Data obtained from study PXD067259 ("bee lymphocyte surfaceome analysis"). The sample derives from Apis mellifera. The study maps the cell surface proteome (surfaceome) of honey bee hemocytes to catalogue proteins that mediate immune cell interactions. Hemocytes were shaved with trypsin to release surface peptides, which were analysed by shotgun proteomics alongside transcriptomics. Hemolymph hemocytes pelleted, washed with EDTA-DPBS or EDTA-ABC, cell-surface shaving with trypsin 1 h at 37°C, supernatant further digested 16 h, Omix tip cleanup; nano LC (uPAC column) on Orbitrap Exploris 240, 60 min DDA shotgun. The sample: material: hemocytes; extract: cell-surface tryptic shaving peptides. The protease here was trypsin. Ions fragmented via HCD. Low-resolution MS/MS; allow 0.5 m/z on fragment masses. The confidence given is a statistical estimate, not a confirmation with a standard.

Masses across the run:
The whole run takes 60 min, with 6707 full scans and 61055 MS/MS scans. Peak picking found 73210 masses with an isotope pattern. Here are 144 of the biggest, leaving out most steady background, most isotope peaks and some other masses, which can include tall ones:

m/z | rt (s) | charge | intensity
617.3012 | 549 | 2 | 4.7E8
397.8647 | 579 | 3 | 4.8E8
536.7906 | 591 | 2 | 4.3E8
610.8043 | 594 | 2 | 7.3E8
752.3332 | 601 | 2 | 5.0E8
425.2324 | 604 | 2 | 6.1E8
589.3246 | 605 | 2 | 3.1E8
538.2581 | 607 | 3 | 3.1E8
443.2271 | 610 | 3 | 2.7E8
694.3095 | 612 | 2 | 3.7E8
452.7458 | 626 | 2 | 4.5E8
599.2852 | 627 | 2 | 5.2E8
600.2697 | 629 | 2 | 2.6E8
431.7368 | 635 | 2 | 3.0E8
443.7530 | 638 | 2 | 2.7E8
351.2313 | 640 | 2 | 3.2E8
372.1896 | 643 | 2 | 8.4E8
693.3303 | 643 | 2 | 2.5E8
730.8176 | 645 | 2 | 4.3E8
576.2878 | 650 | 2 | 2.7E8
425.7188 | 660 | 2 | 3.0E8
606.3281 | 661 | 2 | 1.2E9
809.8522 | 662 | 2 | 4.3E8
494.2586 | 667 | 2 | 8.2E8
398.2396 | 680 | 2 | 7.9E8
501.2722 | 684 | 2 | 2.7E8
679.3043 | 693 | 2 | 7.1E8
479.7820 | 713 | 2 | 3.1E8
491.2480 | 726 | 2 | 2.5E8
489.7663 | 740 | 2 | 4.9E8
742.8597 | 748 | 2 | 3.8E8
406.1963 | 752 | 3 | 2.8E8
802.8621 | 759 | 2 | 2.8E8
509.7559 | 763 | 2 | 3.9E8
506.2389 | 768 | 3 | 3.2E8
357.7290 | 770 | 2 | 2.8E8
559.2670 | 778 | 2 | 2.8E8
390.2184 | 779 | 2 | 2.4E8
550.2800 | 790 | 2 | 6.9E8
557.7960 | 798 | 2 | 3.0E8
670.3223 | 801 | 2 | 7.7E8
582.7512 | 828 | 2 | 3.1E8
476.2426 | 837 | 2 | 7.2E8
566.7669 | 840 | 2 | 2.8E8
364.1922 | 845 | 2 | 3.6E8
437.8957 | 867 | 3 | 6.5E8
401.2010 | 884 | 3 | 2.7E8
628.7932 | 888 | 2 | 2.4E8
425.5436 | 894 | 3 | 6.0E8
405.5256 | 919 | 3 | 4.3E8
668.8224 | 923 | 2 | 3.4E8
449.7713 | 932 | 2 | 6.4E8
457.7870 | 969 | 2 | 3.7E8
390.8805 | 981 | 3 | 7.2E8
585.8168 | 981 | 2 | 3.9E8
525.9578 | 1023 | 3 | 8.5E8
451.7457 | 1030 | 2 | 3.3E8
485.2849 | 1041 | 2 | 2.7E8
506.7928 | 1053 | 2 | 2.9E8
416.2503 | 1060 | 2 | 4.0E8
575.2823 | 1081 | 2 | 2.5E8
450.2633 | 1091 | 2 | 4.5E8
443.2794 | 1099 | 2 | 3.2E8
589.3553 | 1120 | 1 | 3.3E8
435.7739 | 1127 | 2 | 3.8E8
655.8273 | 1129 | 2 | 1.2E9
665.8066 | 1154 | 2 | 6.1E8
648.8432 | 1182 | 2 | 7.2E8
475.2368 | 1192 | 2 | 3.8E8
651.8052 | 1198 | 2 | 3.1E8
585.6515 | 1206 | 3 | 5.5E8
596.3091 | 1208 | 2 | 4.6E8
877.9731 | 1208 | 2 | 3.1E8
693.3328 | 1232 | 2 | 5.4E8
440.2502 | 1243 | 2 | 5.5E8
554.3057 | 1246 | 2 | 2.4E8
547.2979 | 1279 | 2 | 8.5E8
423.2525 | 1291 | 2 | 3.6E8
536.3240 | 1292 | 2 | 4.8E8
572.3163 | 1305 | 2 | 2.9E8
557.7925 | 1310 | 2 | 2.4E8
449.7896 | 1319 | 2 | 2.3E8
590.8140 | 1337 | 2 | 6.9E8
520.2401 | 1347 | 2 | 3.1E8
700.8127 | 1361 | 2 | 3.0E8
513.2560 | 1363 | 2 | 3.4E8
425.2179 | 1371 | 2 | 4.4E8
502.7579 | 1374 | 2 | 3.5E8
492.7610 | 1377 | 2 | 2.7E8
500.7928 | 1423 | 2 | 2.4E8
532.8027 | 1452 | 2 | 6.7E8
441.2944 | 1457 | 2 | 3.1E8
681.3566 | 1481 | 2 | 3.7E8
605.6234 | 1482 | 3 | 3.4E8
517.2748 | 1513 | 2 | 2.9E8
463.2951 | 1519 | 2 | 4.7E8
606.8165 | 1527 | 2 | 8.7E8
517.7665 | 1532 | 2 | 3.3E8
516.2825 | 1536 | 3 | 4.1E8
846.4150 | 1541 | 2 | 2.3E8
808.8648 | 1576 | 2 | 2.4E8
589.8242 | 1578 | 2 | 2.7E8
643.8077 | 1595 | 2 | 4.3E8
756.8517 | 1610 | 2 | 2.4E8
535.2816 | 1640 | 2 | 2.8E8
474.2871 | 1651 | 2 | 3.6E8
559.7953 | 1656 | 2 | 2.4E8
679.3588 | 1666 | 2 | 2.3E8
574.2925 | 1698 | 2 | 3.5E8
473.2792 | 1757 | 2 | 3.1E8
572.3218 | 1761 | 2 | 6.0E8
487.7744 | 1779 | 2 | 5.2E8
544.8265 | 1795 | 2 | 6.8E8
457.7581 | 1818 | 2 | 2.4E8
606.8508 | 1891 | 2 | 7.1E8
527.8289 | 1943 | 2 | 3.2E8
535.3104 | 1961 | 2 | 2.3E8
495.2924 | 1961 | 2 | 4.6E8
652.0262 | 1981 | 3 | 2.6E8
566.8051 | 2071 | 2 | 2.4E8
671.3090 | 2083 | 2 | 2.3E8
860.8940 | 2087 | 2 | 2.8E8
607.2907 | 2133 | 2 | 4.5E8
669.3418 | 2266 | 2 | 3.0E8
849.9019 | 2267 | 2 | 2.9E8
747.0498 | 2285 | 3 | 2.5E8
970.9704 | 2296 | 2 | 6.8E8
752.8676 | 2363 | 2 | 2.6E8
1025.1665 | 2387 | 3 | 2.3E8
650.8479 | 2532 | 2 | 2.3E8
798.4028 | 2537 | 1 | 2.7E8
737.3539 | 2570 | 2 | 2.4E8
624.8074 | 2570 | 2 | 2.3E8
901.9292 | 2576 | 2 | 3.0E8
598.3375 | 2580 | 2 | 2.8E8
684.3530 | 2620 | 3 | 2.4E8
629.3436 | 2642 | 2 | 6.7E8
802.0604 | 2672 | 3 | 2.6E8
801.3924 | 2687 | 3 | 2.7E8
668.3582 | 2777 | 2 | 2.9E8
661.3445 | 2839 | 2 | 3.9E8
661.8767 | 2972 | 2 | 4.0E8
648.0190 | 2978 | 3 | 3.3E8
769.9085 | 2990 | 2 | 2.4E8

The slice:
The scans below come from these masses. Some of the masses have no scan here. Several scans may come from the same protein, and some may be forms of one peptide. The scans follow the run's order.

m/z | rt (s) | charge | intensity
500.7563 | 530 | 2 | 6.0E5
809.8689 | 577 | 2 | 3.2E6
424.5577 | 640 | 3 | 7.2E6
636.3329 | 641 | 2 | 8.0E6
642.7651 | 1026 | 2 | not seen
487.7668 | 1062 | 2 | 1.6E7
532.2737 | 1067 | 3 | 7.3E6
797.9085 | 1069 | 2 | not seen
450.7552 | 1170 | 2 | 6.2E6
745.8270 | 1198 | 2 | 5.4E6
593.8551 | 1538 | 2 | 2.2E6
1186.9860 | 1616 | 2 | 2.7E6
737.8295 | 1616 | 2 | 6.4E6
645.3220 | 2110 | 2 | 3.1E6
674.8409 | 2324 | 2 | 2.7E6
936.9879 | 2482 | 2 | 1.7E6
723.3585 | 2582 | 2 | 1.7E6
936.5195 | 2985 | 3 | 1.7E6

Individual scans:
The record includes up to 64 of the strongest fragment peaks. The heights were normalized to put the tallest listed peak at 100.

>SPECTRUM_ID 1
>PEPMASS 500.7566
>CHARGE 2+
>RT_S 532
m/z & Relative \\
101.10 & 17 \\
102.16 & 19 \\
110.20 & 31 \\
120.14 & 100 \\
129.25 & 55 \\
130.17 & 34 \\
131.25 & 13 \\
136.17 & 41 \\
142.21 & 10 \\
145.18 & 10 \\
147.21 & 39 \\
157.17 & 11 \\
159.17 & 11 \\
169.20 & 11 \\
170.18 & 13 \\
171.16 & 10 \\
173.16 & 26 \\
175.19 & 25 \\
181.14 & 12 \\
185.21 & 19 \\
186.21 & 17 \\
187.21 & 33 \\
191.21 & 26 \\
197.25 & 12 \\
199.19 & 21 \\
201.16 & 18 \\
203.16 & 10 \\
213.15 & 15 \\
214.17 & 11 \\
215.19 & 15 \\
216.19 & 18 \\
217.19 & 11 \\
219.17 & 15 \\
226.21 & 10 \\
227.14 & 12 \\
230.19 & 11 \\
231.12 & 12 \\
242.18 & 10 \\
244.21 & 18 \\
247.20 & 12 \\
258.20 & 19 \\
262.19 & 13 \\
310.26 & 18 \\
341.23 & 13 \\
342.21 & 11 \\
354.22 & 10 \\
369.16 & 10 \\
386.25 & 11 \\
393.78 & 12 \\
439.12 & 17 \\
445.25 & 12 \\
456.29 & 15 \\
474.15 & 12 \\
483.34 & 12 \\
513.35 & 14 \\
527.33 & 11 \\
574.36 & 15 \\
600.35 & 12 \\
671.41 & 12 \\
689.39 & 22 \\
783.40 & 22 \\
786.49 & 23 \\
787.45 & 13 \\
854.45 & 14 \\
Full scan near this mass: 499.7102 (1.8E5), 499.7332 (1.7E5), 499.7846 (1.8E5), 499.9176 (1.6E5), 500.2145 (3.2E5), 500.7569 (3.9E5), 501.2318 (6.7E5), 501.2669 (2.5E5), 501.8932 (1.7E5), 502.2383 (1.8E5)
Leading candidate: ESIAGSPPSR (prob. 90%)
Source protein: Myosin-I heavy chain isoform X1 (LOC413171, A0A7M7GR95)
Assigned peaks:
| m/z | ion |
|---|---|
| 102.16 | a1 |
| 157.17 | y1-H2O |
| 175.19 | y1 |
| 199.19 | b2-H2O |
| 262.19 | y2 |
| 341.23 | y3-H2O |
| 456.29 | y4 |
| 527.33 | b6-H2O |
| 600.35 | y6 |
| 671.41 | y7 |

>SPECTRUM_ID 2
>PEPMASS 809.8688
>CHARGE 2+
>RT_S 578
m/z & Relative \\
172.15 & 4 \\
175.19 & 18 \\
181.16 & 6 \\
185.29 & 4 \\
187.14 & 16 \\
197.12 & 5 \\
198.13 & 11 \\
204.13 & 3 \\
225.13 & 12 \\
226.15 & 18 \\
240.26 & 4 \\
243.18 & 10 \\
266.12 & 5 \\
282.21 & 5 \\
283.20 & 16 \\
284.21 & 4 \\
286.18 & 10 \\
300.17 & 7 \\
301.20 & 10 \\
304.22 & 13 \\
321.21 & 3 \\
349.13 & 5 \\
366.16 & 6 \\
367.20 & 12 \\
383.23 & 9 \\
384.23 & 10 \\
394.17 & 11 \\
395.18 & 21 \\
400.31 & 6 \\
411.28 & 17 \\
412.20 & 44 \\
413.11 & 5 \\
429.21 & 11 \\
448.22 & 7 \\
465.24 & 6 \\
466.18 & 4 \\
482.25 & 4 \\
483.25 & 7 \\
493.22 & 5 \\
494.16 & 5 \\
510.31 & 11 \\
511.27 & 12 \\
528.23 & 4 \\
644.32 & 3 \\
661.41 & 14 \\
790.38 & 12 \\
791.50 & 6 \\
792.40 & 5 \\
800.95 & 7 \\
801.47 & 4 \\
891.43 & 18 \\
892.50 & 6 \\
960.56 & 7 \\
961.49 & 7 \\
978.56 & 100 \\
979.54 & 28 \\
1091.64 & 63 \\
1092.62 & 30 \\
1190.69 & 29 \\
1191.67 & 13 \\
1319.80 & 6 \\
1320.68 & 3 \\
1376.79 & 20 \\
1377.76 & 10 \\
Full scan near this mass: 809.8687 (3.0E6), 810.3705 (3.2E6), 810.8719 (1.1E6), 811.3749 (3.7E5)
Leading candidate: QNGEVISTENNEER (prob. 99%)
Source protein: Cleft lip and palate transmembrane protein 1 homolog (LOC727027, A0A7M7G0C7)
Assigned peaks:
| m/z | ion |
|---|---|
| 175.19 | y1 |
| 225.13 | b2-H2O |
| 226.15 | b2-NH3 |
| 243.18 | b2 |
| 282.21 | b3-H2O |
| 283.20 | b3-NH3 |
| 286.18 | y2-H2O |
| 300.17 | b3 |
| 304.22 | y2 |
| 411.28 | b4-H2O |
| 412.20 | b4-NH3 |
| 413.11 | b4-NH3 13C |
| 429.21 | b4 |
| 510.31 | b5-H2O |
| 511.27 | b5-NH3 |
| 528.23 | b5 |
| 644.32 | y5-NH3 |
| 661.41 | y5 |
| 790.38 | y6 |
| 791.50 | y6 13C |
| 800.95 | precursor-H2O 2+ |
| 891.43 | y7 |
| 892.50 | y7 13C |
| 960.56 | y8-H2O |
| 961.49 | y8-NH3 |
| 978.56 | y8 |
| 979.54 | y8 13C |
| 1091.64 | y9 |
| 1092.62 | y9 13C |
| 1190.69 | y10 |
| 1191.67 | y10 13C |
| 1319.80 | y11 |
| 1320.68 | y11 13C |
| 1376.79 | y12 |
| 1377.76 | y12 13C |

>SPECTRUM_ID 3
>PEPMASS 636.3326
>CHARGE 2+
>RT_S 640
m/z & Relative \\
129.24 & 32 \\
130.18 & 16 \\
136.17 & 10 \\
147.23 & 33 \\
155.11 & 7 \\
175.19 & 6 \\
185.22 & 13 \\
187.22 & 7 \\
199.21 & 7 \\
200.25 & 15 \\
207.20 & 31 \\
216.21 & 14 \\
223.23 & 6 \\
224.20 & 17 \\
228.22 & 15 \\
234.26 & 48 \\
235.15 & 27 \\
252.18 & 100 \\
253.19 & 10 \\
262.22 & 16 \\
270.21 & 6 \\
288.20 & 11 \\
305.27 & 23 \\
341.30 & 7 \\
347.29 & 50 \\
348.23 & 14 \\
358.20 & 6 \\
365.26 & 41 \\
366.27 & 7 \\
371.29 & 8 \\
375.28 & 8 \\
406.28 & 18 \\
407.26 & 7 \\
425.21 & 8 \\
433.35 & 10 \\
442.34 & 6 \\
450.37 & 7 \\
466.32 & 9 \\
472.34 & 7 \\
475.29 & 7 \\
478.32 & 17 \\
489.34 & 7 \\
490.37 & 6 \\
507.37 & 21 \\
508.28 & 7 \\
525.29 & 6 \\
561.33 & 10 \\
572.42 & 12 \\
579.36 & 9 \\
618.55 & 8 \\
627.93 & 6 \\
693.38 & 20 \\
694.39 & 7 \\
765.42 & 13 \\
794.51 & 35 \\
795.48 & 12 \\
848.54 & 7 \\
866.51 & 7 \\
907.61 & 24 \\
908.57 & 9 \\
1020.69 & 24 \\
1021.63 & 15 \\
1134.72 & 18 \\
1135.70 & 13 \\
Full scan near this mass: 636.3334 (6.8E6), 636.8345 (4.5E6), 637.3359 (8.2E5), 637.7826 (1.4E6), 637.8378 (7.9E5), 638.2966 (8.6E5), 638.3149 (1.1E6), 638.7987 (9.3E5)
Leading candidate: HNLLTGETTASK (prob. 99%)
Source protein: Cleft lip and palate transmembrane protein 1 homolog (LOC727027, A0A7M7G0C7)
Assigned peaks:
| m/z | ion |
|---|---|
| 129.24 | y1-H2O |
| 147.23 | y1 |
| 216.21 | y2-H2O |
| 224.20 | a2 |
| 234.26 | y2 |
| 252.18 | b2 |
| 288.20 | y3-NH3 |
| 305.27 | y3 |
| 347.29 | b3-H2O or y7 2+ |
| 365.26 | b3 |
| 366.27 | b3 13C |
| 406.28 | y4 |
| 407.26 | y4 13C |
| 450.37 | a4 |
| 478.32 | b4 |
| 489.34 | y5-H2O |
| 507.37 | y5 |
| 508.28 | y5 13C |
| 561.33 | b5-H2O |
| 579.36 | b5 |
| 693.38 | y7 |
| 694.39 | y7 13C |
| 765.42 | b7 |
| 794.51 | y8 |
| 795.48 | y8 13C |
| 848.54 | b8-H2O |
| 866.51 | b8 |
| 907.61 | y9 |
| 908.57 | y9 13C |
| 1020.69 | y10 |
| 1134.72 | y11 |
| 1135.70 | y11 13C |

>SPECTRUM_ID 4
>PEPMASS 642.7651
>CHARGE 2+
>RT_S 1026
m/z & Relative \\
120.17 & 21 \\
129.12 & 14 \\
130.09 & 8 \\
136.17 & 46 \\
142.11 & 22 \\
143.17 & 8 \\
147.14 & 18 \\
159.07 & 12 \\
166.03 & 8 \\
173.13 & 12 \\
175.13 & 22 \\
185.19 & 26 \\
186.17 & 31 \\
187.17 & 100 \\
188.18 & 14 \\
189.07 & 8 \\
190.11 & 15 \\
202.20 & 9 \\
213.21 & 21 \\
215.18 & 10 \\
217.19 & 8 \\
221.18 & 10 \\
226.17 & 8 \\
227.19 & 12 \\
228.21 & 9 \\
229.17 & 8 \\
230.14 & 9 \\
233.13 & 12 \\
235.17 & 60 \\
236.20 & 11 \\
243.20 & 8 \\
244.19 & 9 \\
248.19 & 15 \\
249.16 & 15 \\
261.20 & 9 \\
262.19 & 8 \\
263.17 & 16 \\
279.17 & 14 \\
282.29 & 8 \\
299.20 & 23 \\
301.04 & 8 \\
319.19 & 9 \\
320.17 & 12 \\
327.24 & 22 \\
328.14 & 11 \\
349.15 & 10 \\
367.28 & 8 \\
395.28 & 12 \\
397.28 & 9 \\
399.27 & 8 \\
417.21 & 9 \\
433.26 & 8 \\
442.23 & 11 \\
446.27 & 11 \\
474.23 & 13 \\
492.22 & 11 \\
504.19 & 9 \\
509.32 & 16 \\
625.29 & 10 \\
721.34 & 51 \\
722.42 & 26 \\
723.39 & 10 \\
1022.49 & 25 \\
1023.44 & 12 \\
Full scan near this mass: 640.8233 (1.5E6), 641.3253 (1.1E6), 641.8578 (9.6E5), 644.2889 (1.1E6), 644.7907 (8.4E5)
Leading candidate: MMGEDPDNFTK (prob. 99%)
Source protein: 28S ribosomal protein S9, mitochondrial (LOC724162, A0A7M7GNL7)
Assigned peaks:
| m/z | ion |
|---|---|
| 120.17 | F immonium |
| 129.12 | y1-H2O |
| 147.14 | y1 |
| 230.14 | y2-H2O |
| 235.17 | a2 |
| 248.19 | y2 |
| 263.17 | b2 |
| 320.17 | b3 |
| 395.28 | y3 |
| 509.32 | y4 |
| 721.34 | y6 |
| 722.42 | y6 13C |
| 1022.49 | y9 |
| 1023.44 | y9 13C |

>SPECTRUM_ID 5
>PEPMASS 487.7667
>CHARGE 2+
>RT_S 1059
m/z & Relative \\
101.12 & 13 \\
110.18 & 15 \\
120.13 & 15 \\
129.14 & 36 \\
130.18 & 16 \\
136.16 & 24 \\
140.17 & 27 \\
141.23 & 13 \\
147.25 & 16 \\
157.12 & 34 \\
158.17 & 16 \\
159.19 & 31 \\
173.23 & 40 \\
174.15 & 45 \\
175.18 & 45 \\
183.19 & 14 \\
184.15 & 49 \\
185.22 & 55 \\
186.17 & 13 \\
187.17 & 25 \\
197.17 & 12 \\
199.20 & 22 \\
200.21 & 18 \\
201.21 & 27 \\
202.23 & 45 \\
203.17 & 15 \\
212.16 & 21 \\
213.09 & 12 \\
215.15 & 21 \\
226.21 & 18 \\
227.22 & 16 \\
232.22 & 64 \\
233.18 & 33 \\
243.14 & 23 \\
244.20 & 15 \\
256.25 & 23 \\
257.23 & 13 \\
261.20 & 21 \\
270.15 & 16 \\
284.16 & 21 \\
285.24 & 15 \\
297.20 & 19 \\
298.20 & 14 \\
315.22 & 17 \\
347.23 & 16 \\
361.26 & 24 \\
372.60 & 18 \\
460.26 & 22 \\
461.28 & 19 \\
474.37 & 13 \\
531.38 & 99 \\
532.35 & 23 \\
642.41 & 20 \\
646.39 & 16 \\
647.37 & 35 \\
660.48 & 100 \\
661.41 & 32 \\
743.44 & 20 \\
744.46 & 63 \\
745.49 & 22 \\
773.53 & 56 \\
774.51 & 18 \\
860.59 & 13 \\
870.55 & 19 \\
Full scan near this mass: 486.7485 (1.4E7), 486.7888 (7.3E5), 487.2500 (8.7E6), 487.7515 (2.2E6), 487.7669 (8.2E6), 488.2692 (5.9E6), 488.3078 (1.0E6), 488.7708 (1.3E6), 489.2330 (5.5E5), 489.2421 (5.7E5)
Leading candidate: NSLEGLSVR (prob. 99%)
Source protein: Cleft lip and palate transmembrane protein 1 homolog (LOC727027, A0A7M7G0C7)
Assigned peaks:
| m/z | ion |
|---|---|
| 157.12 | y1-H2O |
| 174.15 | a2 |
| 175.18 | y1 |
| 184.15 | b2-H2O |
| 202.23 | b2 |
| 256.25 | y2-H2O |
| 297.20 | b3-H2O |
| 315.22 | b3 |
| 361.26 | y3 |
| 474.37 | y4 |
| 531.38 | y5 |
| 532.35 | y5 13C |
| 642.41 | y6-H2O |
| 660.48 | y6 |
| 661.41 | y6 13C |
| 773.53 | y7 |
| 774.51 | y7 13C |
| 860.59 | y8 |

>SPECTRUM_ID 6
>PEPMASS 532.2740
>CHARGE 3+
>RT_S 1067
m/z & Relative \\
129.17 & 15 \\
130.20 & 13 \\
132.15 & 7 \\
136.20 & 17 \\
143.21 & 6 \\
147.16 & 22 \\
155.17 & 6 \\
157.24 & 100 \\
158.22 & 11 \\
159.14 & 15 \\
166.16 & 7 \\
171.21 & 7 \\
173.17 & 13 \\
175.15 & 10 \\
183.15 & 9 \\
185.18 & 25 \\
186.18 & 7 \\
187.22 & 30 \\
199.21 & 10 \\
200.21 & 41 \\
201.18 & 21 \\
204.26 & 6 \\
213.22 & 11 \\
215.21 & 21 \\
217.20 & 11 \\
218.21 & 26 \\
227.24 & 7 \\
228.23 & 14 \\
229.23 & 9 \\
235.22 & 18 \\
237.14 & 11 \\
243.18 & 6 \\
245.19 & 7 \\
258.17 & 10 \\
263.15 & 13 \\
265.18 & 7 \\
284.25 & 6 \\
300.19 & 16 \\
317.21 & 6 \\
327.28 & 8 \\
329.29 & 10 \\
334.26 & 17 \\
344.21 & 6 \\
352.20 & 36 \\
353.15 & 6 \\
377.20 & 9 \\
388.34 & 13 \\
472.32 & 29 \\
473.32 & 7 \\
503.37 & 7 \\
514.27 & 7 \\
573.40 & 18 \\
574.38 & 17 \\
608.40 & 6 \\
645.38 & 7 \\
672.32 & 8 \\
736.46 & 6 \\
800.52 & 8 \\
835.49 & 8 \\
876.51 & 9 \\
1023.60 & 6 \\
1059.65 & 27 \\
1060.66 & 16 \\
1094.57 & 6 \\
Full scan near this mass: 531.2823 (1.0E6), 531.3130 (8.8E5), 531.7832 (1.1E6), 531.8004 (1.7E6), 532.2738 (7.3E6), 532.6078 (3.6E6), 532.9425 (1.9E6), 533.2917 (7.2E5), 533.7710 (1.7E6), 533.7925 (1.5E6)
Leading candidate: AIDVHPTDTAADAVAK (prob. 99%)
Source protein: Myosin-I heavy chain isoform X1 (LOC413171, A0A7M7GR95)
Assigned peaks:
| m/z | ion |
|---|---|
| 129.17 | y1-H2O |
| 147.16 | y1 |
| 157.24 | a2 |
| 159.14 | y3 2+ |
| 185.18 | b2 |
| 200.21 | y2-H2O |
| 218.21 | y2 |
| 300.19 | b3 |
| 388.34 | y4 |
| 503.37 | y5 |
| 574.38 | y6 |
| 645.38 | y7 |
| 1059.65 | y11 |
| 1060.66 | y11 13C |

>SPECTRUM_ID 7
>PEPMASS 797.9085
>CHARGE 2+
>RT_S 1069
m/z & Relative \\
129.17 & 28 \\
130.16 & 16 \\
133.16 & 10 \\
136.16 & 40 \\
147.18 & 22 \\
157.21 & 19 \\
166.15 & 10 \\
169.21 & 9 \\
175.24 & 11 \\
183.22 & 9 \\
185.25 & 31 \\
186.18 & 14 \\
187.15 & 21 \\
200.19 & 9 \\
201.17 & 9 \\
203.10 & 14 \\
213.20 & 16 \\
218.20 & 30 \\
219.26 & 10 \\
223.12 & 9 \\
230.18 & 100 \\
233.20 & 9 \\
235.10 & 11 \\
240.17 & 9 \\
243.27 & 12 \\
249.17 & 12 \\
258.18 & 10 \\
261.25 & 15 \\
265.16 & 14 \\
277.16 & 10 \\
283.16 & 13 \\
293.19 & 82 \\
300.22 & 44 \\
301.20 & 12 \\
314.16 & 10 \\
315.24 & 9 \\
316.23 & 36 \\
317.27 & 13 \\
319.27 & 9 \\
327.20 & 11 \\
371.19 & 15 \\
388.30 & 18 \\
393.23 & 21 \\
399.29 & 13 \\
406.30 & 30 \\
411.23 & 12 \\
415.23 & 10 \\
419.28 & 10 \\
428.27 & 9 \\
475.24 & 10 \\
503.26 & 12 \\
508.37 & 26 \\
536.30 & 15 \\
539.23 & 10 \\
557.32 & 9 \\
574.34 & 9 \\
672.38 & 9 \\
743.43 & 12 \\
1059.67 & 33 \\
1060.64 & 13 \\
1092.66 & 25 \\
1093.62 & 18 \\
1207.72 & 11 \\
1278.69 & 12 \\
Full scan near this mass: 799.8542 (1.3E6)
The same neutral mass as scan 6, at another charge and at about the same time. Recurring here: that scan's b2, b3, y1, y2, y4, y5, y6 and y11.
Leading candidate: AIDVHPTDTAADAVAK (prob. 99%)
Source protein: Myosin-I heavy chain isoform X1 (LOC413171, A0A7M7GR95)
Assigned peaks:
| m/z | ion |
|---|---|
| 129.17 | y1-H2O |
| 147.18 | y1 |
| 157.21 | a2 |
| 185.25 | b2 |
| 200.19 | y2-H2O |
| 218.20 | y2 |
| 300.22 | b3 |
| 317.27 | y3 |
| 371.19 | a4 or y4-NH3 |
| 388.30 | y4 |
| 399.29 | b4 |
| 503.26 | y5 |
| 508.37 | a5 |
| 536.30 | b5 |
| 557.32 | y6-NH3 |
| 574.34 | y6 |
| 1059.67 | y11 |
| 1060.64 | y11 13C |
| 1092.66 | b11 |
| 1093.62 | b11 13C |
| 1207.72 | b12 |
| 1278.69 | b13 |

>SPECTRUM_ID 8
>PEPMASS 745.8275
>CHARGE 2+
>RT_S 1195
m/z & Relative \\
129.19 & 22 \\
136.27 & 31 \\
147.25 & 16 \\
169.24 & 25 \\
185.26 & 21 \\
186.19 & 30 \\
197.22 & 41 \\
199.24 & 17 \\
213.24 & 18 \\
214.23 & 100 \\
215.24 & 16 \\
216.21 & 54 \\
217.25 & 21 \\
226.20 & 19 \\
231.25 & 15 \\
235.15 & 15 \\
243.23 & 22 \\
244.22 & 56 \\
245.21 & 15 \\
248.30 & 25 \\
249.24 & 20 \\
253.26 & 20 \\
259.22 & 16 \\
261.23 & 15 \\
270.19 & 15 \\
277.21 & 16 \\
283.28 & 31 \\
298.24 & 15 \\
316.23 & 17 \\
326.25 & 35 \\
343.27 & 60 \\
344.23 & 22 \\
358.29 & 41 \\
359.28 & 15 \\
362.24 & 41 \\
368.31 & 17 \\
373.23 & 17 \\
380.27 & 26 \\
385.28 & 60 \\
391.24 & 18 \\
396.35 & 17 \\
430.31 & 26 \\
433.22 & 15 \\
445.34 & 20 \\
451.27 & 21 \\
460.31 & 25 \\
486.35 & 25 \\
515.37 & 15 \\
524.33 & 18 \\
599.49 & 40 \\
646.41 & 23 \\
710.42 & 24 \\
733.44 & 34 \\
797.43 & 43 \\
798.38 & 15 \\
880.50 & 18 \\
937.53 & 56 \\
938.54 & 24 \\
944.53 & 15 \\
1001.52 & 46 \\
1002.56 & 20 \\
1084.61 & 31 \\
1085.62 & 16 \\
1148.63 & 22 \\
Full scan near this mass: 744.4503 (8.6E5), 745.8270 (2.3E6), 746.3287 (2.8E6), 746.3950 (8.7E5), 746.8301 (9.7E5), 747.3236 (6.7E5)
Leading candidate: VNEFGFSGEM(ox)ETK (prob. 99%)
Source protein: Cleft lip and palate transmembrane protein 1 homolog (LOC727027, A0A7M7G0C7)
Assigned peaks:
| m/z | ion |
|---|---|
| 129.19 | y1-H2O |
| 147.25 | y1 |
| 186.19 | a2 |
| 197.22 | b2-NH3 |
| 214.23 | b2 |
| 231.25 | y2-NH3 |
| 248.30 | y2 |
| 326.25 | b3-NH3 |
| 343.27 | b3 |
| 524.33 | y4 |
| 710.42 | y6 |
| 797.43 | y7 |
| 798.38 | y7 13C |
| 944.53 | y8 |
| 1001.52 | y9 |
| 1002.56 | y9 13C |
| 1148.63 | y10 |

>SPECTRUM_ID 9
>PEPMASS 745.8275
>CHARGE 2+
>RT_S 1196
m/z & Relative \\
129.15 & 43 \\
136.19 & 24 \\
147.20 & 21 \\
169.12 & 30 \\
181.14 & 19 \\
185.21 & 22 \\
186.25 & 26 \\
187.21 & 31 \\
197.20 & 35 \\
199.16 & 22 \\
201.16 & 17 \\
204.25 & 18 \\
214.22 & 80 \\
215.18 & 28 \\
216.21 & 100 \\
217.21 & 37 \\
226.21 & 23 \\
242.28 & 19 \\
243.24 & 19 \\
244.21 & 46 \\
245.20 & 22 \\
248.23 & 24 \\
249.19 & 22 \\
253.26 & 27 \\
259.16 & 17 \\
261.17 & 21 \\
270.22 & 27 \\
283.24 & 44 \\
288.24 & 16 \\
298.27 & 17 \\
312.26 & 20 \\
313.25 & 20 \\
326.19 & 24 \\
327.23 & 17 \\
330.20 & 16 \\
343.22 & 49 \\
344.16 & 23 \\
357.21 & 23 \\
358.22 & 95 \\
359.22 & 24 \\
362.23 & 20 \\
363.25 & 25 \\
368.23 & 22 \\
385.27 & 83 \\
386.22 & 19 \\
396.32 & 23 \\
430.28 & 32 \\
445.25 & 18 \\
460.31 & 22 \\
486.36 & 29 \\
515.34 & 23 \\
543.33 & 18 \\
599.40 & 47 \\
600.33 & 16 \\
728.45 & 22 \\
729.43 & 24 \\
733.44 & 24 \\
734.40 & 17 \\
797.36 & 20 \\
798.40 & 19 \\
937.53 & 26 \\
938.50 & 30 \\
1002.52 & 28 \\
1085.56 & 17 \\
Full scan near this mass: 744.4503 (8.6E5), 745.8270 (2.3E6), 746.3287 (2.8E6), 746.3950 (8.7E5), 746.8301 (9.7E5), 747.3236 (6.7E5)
The same precursor as scan 8 and at about the same time. Recurring here: scan 8's b2, b3, y1, y2 and y7.
Leading candidate: VNEFGFSGEM(ox)ETK (prob. 90%)
Source protein: Cleft lip and palate transmembrane protein 1 homolog (LOC727027, A0A7M7G0C7)
Assigned peaks:
| m/z | ion |
|---|---|
| 129.15 | y1-H2O |
| 147.20 | y1 |
| 186.25 | a2 |
| 197.20 | b2-NH3 |
| 214.22 | b2 |
| 248.23 | y2 |
| 326.19 | b3-NH3 |
| 343.22 | b3 |
| 797.36 | y7 |

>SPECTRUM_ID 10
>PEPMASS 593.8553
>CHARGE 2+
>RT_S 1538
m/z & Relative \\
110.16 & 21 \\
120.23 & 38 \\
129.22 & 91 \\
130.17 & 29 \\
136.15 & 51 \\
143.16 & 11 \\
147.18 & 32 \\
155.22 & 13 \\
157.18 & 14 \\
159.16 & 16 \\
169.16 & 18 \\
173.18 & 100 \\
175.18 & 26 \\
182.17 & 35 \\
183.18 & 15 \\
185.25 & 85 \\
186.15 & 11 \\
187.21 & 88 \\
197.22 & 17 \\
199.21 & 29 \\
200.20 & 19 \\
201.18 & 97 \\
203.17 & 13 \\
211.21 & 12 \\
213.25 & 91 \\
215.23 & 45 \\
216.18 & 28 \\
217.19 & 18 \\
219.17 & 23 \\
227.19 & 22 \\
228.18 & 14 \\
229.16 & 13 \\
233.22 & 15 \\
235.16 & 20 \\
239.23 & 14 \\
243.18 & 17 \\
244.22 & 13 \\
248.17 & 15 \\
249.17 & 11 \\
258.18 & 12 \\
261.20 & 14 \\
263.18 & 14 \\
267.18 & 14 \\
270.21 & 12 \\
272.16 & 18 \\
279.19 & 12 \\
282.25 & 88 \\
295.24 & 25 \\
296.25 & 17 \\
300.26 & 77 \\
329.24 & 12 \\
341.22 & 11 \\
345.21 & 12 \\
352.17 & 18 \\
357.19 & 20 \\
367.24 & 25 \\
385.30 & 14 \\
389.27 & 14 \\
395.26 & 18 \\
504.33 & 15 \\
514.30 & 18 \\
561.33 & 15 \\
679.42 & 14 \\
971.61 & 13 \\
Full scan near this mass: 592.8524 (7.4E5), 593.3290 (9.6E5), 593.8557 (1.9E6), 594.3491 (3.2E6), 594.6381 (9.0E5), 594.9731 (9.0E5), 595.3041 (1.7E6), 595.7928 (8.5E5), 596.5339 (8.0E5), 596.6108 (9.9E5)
Leading candidate: no confident match

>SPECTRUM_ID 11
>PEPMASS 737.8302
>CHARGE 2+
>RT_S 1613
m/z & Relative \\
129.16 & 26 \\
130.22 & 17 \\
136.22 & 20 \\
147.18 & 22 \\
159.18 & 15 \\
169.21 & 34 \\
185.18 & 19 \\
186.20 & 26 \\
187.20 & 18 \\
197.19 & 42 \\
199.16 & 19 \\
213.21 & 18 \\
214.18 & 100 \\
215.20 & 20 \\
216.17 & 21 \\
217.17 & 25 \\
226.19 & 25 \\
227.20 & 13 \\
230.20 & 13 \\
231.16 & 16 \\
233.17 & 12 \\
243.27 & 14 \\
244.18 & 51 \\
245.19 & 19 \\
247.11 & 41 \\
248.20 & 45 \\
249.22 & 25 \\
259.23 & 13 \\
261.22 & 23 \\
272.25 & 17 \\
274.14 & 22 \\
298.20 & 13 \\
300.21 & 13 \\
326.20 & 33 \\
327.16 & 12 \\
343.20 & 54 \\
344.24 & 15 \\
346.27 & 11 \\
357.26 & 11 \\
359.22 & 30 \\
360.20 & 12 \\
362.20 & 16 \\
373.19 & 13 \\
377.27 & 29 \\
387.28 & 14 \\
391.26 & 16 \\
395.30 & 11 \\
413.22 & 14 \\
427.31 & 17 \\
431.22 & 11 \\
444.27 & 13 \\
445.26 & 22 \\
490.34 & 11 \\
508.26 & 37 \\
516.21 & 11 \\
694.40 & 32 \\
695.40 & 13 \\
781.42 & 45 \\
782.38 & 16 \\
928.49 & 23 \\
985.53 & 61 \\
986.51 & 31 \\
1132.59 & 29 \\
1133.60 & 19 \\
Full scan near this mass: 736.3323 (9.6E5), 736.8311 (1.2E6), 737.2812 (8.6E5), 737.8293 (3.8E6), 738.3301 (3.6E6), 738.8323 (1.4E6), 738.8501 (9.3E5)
Relative to scan 8, this peptide measures about 15.99 Da lighter. Recurring here: that scan's b2, b3, y1 and y2. Moved by the same mass: that scan's y4 to 508.26, y6 to 694.40, y7 to 781.42, y8 to 928.49, y9 to 985.53.
Leading candidate: VNEFGFSGEMETK (prob. 99%)
Source protein: Cleft lip and palate transmembrane protein 1 homolog (LOC727027, A0A7M7G0C7)
Assigned peaks:
| m/z | ion |
|---|---|
| 129.16 | y1-H2O |
| 147.18 | y1 |
| 186.20 | a2 |
| 197.19 | b2-NH3 |
| 214.18 | b2 |
| 230.20 | y2-H2O |
| 231.16 | y2-NH3 |
| 248.20 | y2 |
| 326.20 | b3-NH3 |
| 343.20 | b3 |
| 359.22 | y3-H2O |
| 377.27 | y3 |
| 391.26 | y7 2+ |
| 490.34 | b4 |
| 508.26 | y4 |
| 694.40 | y6 |
| 695.40 | y6 13C |
| 781.42 | y7 |
| 782.38 | y7 13C |
| 928.49 | y8 |
| 985.53 | y9 |
| 986.51 | y9 13C |
| 1132.59 | y10 |
| 1133.60 | y10 13C |

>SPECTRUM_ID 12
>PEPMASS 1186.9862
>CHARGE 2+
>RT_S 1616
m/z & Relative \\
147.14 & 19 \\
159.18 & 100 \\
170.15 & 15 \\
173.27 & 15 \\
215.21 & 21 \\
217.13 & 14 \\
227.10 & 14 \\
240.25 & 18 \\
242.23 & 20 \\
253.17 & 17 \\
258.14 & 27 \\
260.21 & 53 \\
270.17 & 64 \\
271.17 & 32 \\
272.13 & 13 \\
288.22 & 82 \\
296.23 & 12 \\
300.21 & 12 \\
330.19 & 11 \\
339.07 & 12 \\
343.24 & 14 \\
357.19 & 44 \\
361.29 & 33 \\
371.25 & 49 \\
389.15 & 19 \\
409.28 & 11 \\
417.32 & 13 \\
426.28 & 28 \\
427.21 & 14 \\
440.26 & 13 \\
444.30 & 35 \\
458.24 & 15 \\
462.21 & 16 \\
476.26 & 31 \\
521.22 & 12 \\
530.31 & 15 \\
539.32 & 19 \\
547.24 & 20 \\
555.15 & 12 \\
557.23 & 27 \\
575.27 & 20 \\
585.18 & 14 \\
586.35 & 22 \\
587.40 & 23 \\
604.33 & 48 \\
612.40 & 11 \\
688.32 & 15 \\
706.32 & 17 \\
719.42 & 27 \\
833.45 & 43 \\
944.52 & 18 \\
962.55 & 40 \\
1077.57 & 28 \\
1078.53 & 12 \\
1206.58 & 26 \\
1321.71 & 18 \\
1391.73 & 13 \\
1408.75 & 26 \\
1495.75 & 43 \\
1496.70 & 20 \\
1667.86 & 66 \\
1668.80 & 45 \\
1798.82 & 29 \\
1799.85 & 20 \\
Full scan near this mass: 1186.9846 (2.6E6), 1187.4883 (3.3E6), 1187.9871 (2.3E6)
Leading candidate: WTSSLMGDSSDEDENDQDTLK (prob. 99%)
Source protein: Cleft lip and palate transmembrane protein 1 homolog (LOC727027, A0A7M7G0C7)
Assigned peaks:
| m/z | ion |
|---|---|
| 147.14 | y1 |
| 242.23 | y2-H2O |
| 260.21 | a2 or y2 |
| 270.17 | b2-H2O |
| 288.22 | b2 |
| 343.24 | y3-H2O |
| 357.19 | b3-H2O |
| 361.29 | y3 |
| 444.30 | b4-H2O |
| 458.24 | y4-H2O |
| 462.21 | b4 |
| 476.26 | y4 |
| 557.23 | b5-H2O |
| 575.27 | b5 |
| 586.35 | y5-H2O |
| 587.40 | y5-NH3 |
| 604.33 | y5 |
| 688.32 | b6-H2O |
| 706.32 | b6 |
| 719.42 | y6 |
| 833.45 | y7 |
| 944.52 | y8-H2O |
| 962.55 | y8 |
| 1077.57 | y9 |
| 1078.53 | y9 13C |
| 1206.58 | y10 |
| 1321.71 | y11 |
| 1408.75 | y12 |
| 1495.75 | y13 |
| 1496.70 | y13 13C |
| 1667.86 | y15 |
| 1668.80 | y15 13C |
| 1798.82 | y16 |
| 1799.85 | y16 13C |

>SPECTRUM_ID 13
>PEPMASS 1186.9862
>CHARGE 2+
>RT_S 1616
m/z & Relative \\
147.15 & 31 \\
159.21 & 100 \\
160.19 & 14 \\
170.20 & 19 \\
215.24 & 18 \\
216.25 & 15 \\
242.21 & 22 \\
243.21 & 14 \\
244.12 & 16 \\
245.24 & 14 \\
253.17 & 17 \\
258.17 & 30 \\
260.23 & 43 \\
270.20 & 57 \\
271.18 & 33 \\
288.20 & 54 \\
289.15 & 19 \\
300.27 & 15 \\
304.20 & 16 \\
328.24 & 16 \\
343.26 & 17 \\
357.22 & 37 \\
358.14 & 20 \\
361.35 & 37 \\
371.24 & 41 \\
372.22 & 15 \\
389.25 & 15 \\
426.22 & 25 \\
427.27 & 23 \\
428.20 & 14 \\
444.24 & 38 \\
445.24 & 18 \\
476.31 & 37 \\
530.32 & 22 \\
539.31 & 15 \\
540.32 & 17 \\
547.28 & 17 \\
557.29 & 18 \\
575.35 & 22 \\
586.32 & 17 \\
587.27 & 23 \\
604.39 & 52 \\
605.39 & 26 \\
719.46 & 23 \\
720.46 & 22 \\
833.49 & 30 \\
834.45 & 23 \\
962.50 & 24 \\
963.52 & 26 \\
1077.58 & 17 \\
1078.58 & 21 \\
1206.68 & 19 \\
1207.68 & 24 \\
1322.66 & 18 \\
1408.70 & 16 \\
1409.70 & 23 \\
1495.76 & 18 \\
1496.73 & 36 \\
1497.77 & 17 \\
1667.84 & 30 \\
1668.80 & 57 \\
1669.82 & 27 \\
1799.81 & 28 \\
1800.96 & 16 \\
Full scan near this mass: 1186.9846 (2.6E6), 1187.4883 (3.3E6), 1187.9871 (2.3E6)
Same precursor as scan 12 and at about the same time. Recurring here: that scan's y6, y7, y8, y9, y10, y12, y13 and y15.
Leading candidate: WTSSLMGDSSDEDENDQDTLK (prob. 99%)
Source protein: Cleft lip and palate transmembrane protein 1 homolog (LOC727027, A0A7M7G0C7)
Assigned peaks:
| m/z | ion |
|---|---|
| 147.15 | y1 |
| 242.21 | y2-H2O |
| 260.23 | y2 or a2 |
| 270.20 | b2-H2O |
| 288.20 | b2 |
| 343.26 | y3-H2O |
| 357.22 | b3-H2O |
| 361.35 | y3 |
| 444.24 | b4-H2O |
| 476.31 | y4 |
| 547.28 | a5 |
| 557.29 | b5-H2O |
| 575.35 | b5 |
| 586.32 | y5-H2O |
| 587.27 | y5-NH3 |
| 604.39 | y5 |
| 605.39 | y5 13C |
| 719.46 | y6 |
| 833.49 | y7 |
| 962.50 | y8 |
| 1077.58 | y9 |
| 1206.68 | y10 |
| 1408.70 | y12 |
| 1495.76 | y13 |
| 1667.84 | y15 |

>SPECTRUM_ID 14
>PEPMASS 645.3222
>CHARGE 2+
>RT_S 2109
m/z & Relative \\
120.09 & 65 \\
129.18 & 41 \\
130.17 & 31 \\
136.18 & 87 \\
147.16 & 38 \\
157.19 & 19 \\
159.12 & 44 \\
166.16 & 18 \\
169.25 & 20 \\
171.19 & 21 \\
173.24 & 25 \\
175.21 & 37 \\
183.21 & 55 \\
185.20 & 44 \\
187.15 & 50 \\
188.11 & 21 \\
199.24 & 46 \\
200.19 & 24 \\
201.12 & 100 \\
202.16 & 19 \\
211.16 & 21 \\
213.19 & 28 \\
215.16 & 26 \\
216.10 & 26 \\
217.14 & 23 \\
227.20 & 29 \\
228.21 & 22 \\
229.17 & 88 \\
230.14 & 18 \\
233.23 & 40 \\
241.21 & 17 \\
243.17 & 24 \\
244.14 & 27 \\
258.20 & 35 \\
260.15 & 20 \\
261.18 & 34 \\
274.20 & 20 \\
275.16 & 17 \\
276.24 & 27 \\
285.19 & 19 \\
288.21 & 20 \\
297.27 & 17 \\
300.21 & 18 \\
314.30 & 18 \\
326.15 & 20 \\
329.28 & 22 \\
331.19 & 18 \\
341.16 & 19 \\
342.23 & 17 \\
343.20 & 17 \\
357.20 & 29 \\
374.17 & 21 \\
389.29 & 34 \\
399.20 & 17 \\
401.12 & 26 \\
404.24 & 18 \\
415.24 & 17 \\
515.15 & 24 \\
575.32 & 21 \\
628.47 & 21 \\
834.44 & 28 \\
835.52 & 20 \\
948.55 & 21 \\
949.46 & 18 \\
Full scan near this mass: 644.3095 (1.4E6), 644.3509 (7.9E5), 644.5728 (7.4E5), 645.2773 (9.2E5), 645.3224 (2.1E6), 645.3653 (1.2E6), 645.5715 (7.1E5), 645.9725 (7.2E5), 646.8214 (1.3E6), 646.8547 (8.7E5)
Leading candidate: IDLNGSDWLEK (prob. 99%)
Source protein: 28S ribosomal protein S9, mitochondrial (LOC724162, A0A7M7GNL7)
Assigned peaks:
| m/z | ion |
|---|---|
| 129.18 | y1-H2O |
| 147.16 | y1 |
| 159.12 | W immonium |
| 201.12 | a2 |
| 211.16 | b2-H2O |
| 229.17 | b2 |
| 258.20 | y2-H2O |
| 276.24 | y2 |
| 314.30 | a3 |
| 342.23 | b3 |
| 389.29 | y3 |
| 575.32 | y4 |
| 834.44 | y7 |
| 948.55 | y8 |

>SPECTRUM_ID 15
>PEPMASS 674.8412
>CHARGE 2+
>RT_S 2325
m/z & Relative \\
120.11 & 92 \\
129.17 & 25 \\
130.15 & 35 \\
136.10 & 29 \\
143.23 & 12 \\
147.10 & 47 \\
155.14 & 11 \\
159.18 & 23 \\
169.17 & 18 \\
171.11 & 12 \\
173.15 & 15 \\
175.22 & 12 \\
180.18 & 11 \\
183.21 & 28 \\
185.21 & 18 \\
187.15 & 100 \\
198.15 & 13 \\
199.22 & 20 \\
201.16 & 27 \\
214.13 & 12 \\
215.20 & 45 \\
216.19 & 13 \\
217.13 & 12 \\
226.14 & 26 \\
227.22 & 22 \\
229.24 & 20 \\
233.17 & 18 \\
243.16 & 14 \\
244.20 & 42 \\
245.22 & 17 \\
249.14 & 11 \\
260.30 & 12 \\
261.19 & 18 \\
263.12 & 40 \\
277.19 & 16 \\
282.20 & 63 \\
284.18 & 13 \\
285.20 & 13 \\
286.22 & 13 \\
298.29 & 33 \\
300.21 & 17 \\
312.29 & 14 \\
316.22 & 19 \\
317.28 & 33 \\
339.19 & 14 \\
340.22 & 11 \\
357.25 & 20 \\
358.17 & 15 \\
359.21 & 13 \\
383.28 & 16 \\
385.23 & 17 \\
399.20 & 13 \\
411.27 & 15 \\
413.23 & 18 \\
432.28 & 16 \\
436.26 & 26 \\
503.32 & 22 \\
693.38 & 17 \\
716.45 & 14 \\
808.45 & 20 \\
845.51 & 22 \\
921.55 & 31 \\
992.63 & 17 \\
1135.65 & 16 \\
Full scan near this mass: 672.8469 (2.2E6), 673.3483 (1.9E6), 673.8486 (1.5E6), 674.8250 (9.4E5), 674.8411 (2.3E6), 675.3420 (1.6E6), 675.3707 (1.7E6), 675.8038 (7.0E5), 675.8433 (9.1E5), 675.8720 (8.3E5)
Leading candidate: QDLFENVADGLK (prob. 99%)
Source protein: EH domain-containing protein 3 (LOC413012, A0A7M7L949)
Assigned peaks:
| m/z | ion |
|---|---|
| 120.11 | F immonium |
| 129.17 | y1-H2O |
| 130.15 | y1-NH3 |
| 147.10 | y1 |
| 226.14 | b2-H2O |
| 244.20 | b2 |
| 260.30 | y2 |
| 300.21 | y3-NH3 |
| 317.28 | y3 |
| 339.19 | b3-H2O |
| 357.25 | b3 |
| 432.28 | y4 |
| 503.32 | y5 |
| 716.45 | y7 |
| 845.51 | y8 |
| 992.63 | y9 |

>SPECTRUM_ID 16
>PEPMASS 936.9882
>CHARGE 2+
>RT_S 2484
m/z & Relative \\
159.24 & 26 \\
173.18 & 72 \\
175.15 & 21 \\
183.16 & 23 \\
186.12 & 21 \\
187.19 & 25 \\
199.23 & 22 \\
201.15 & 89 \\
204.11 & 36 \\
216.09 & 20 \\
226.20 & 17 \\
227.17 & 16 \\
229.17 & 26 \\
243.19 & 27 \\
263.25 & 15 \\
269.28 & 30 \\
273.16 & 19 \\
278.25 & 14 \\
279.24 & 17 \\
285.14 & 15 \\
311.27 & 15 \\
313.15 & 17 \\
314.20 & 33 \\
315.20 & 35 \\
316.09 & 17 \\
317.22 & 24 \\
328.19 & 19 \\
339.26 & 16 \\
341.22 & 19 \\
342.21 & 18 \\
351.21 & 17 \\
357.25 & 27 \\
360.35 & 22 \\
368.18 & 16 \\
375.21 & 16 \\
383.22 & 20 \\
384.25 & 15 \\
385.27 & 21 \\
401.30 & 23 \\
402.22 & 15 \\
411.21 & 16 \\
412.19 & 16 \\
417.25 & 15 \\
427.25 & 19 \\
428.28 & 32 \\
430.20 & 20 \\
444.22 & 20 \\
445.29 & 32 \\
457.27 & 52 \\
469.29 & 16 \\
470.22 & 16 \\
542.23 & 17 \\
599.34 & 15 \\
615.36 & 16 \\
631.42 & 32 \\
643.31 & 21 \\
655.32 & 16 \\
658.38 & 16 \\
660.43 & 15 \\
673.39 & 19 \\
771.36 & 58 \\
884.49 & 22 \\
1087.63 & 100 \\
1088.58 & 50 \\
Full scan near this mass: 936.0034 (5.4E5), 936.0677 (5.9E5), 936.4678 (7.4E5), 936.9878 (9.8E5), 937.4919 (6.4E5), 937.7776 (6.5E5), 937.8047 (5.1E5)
Leading candidate: SLISSQGIPETEWQIGK (prob. 99%)
Source protein: Myosin-I heavy chain isoform X1 (LOC413171, A0A7M7GR95)
Assigned peaks:
| m/z | ion |
|---|---|
| 159.24 | W immonium |
| 173.18 | a2 |
| 183.16 | b2-H2O |
| 186.12 | y2-H2O |
| 201.15 | b2 |
| 204.11 | y2 |
| 314.20 | b3 |
| 317.22 | y3 |
| 383.22 | b4-H2O |
| 401.30 | b4 |
| 427.25 | y4-H2O |
| 428.28 | y4-NH3 |
| 445.29 | y4 |
| 470.22 | b5-H2O |
| 599.34 | b6-NH3 |
| 631.42 | y5 |
| 655.32 | b7-H2O |
| 673.39 | b7 |
| 1087.63 | y9 |
| 1088.58 | y9 13C |

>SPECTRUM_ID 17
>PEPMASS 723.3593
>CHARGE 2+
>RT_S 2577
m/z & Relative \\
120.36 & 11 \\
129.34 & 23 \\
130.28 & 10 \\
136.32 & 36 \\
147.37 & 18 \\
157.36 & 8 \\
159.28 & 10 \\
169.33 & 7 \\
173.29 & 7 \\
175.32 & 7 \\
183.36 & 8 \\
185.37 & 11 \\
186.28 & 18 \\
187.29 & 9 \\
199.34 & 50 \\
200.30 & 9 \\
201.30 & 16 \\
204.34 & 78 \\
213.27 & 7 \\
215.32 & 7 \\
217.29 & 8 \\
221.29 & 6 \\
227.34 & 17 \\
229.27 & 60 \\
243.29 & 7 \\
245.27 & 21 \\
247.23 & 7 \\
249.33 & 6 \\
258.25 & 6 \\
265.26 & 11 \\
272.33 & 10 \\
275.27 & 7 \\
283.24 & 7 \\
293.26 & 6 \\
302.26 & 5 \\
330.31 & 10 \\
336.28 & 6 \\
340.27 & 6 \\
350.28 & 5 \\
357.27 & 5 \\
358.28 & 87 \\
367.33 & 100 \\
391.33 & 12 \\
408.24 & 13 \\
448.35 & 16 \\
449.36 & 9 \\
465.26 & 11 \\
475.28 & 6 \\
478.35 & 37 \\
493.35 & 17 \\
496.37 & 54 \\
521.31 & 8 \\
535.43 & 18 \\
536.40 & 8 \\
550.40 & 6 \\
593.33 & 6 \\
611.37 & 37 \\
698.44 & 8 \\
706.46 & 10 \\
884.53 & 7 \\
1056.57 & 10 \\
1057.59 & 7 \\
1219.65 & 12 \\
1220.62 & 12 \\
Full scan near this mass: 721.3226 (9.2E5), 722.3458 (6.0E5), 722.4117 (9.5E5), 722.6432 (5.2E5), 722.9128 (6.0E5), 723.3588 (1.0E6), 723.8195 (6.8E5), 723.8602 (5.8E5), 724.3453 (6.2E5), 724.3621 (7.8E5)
Leading candidate: LIYGDWYSGPFK (prob. 99%)
Source protein: Cleft lip and palate transmembrane protein 1 homolog (LOC727027, A0A7M7G0C7)
Assigned peaks:
| m/z | ion |
|---|---|
| 120.36 | F immonium |
| 136.32 | Y immonium |
| 147.37 | y1 |
| 159.28 | W immonium |
| 199.34 | a2 |
| 227.34 | b2 |
| 391.33 | y3 |
| 448.35 | y4 |
| 535.43 | y5 |
| 536.40 | y5 13C |
| 698.44 | y6 |
| 884.53 | y7 |
| 1056.57 | y9 |
| 1057.59 | y9 13C |
| 1219.65 | y10 |

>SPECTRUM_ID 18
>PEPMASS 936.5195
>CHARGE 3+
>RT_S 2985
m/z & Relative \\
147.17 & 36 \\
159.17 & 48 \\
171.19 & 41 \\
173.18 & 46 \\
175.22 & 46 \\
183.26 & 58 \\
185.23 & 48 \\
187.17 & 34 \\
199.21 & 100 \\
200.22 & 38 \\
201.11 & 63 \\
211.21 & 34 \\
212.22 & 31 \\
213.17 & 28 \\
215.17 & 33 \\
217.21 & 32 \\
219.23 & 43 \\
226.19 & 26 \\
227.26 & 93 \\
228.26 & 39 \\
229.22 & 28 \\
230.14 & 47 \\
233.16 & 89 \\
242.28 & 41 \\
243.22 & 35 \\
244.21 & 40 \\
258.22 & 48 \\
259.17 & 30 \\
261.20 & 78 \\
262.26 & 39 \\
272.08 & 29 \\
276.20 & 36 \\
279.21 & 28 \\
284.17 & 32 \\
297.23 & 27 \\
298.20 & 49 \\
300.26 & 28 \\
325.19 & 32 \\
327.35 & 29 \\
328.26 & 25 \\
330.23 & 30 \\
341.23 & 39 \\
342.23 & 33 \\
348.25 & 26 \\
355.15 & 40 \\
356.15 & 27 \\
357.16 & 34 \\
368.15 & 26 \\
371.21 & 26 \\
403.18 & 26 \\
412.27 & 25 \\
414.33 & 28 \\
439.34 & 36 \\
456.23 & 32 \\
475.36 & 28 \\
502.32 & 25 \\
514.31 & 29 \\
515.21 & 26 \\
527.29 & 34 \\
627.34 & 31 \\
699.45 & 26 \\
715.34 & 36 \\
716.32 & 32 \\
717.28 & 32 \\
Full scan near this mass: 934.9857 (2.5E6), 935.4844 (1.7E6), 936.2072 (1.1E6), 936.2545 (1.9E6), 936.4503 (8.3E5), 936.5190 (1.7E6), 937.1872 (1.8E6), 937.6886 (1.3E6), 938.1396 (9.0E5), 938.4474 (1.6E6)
Leading candidate: no confident match

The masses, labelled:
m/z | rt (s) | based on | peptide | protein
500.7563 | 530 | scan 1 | ESIAGSPPSR | Myosin-I heavy chain isoform X1 (A0A7M7GR95)
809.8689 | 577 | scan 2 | QNGEVISTENNEER | Cleft lip and palate transmembrane protein 1 homolog (A0A7M7G0C7)
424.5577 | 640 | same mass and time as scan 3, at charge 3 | HNLLTGETTASK | Cleft lip and palate transmembrane protein 1 homolog (A0A7M7G0C7)
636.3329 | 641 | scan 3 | HNLLTGETTASK | Cleft lip and palate transmembrane protein 1 homolog (A0A7M7G0C7)
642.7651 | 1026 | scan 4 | MMGEDPDNFTK | 28S ribosomal protein S9, mitochondrial (A0A7M7GNL7)
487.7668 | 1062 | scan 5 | NSLEGLSVR | Cleft lip and palate transmembrane protein 1 homolog (A0A7M7G0C7)
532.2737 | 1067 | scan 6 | AIDVHPTDTAADAVAK | Myosin-I heavy chain isoform X1 (A0A7M7GR95)
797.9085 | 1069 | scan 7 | AIDVHPTDTAADAVAK | Myosin-I heavy chain isoform X1 (A0A7M7GR95)
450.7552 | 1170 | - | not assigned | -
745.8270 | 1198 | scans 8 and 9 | VNEFGFSGEM(ox)ETK | Cleft lip and palate transmembrane protein 1 homolog (A0A7M7G0C7)
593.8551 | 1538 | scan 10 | not assigned | -
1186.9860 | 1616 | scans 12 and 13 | WTSSLMGDSSDEDENDQDTLK | Cleft lip and palate transmembrane protein 1 homolog (A0A7M7G0C7)
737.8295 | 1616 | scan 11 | VNEFGFSGEMETK | Cleft lip and palate transmembrane protein 1 homolog (A0A7M7G0C7)
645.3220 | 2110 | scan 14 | IDLNGSDWLEK | 28S ribosomal protein S9, mitochondrial (A0A7M7GNL7)
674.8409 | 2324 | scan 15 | QDLFENVADGLK | EH domain-containing protein 3 (A0A7M7L949)
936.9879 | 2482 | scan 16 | SLISSQGIPETEWQIGK | Myosin-I heavy chain isoform X1 (A0A7M7GR95)
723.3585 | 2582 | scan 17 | LIYGDWYSGPFK | Cleft lip and palate transmembrane protein 1 homolog (A0A7M7G0C7)
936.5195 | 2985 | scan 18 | not assigned | -

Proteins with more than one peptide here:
- Scans 1, 6, 7 and 16: 3 peptides of Myosin-I heavy chain isoform X1 (LOC413171, A0A7M7GR95). These scans cover residues 668-684, 1012-1021 and 1306-1321 of its 2220 residues.
- Scans 2, 3, 5, 8, 9, 11, 12, 13 and 17: 6 peptides of Cleft lip and palate transmembrane protein 1 homolog (LOC727027, A0A7M7G0C7). These scans cover residues 43-56, 158-169, 237-248, 354-374, 414-422 and 623-635 of its 658 residues.
- Scans 4 and 14: 2 peptides of 28S ribosomal protein S9, mitochondrial (LOC724162, A0A7M7GNL7). These scans cover residues 95-105 and 196-206 of its 322 residues.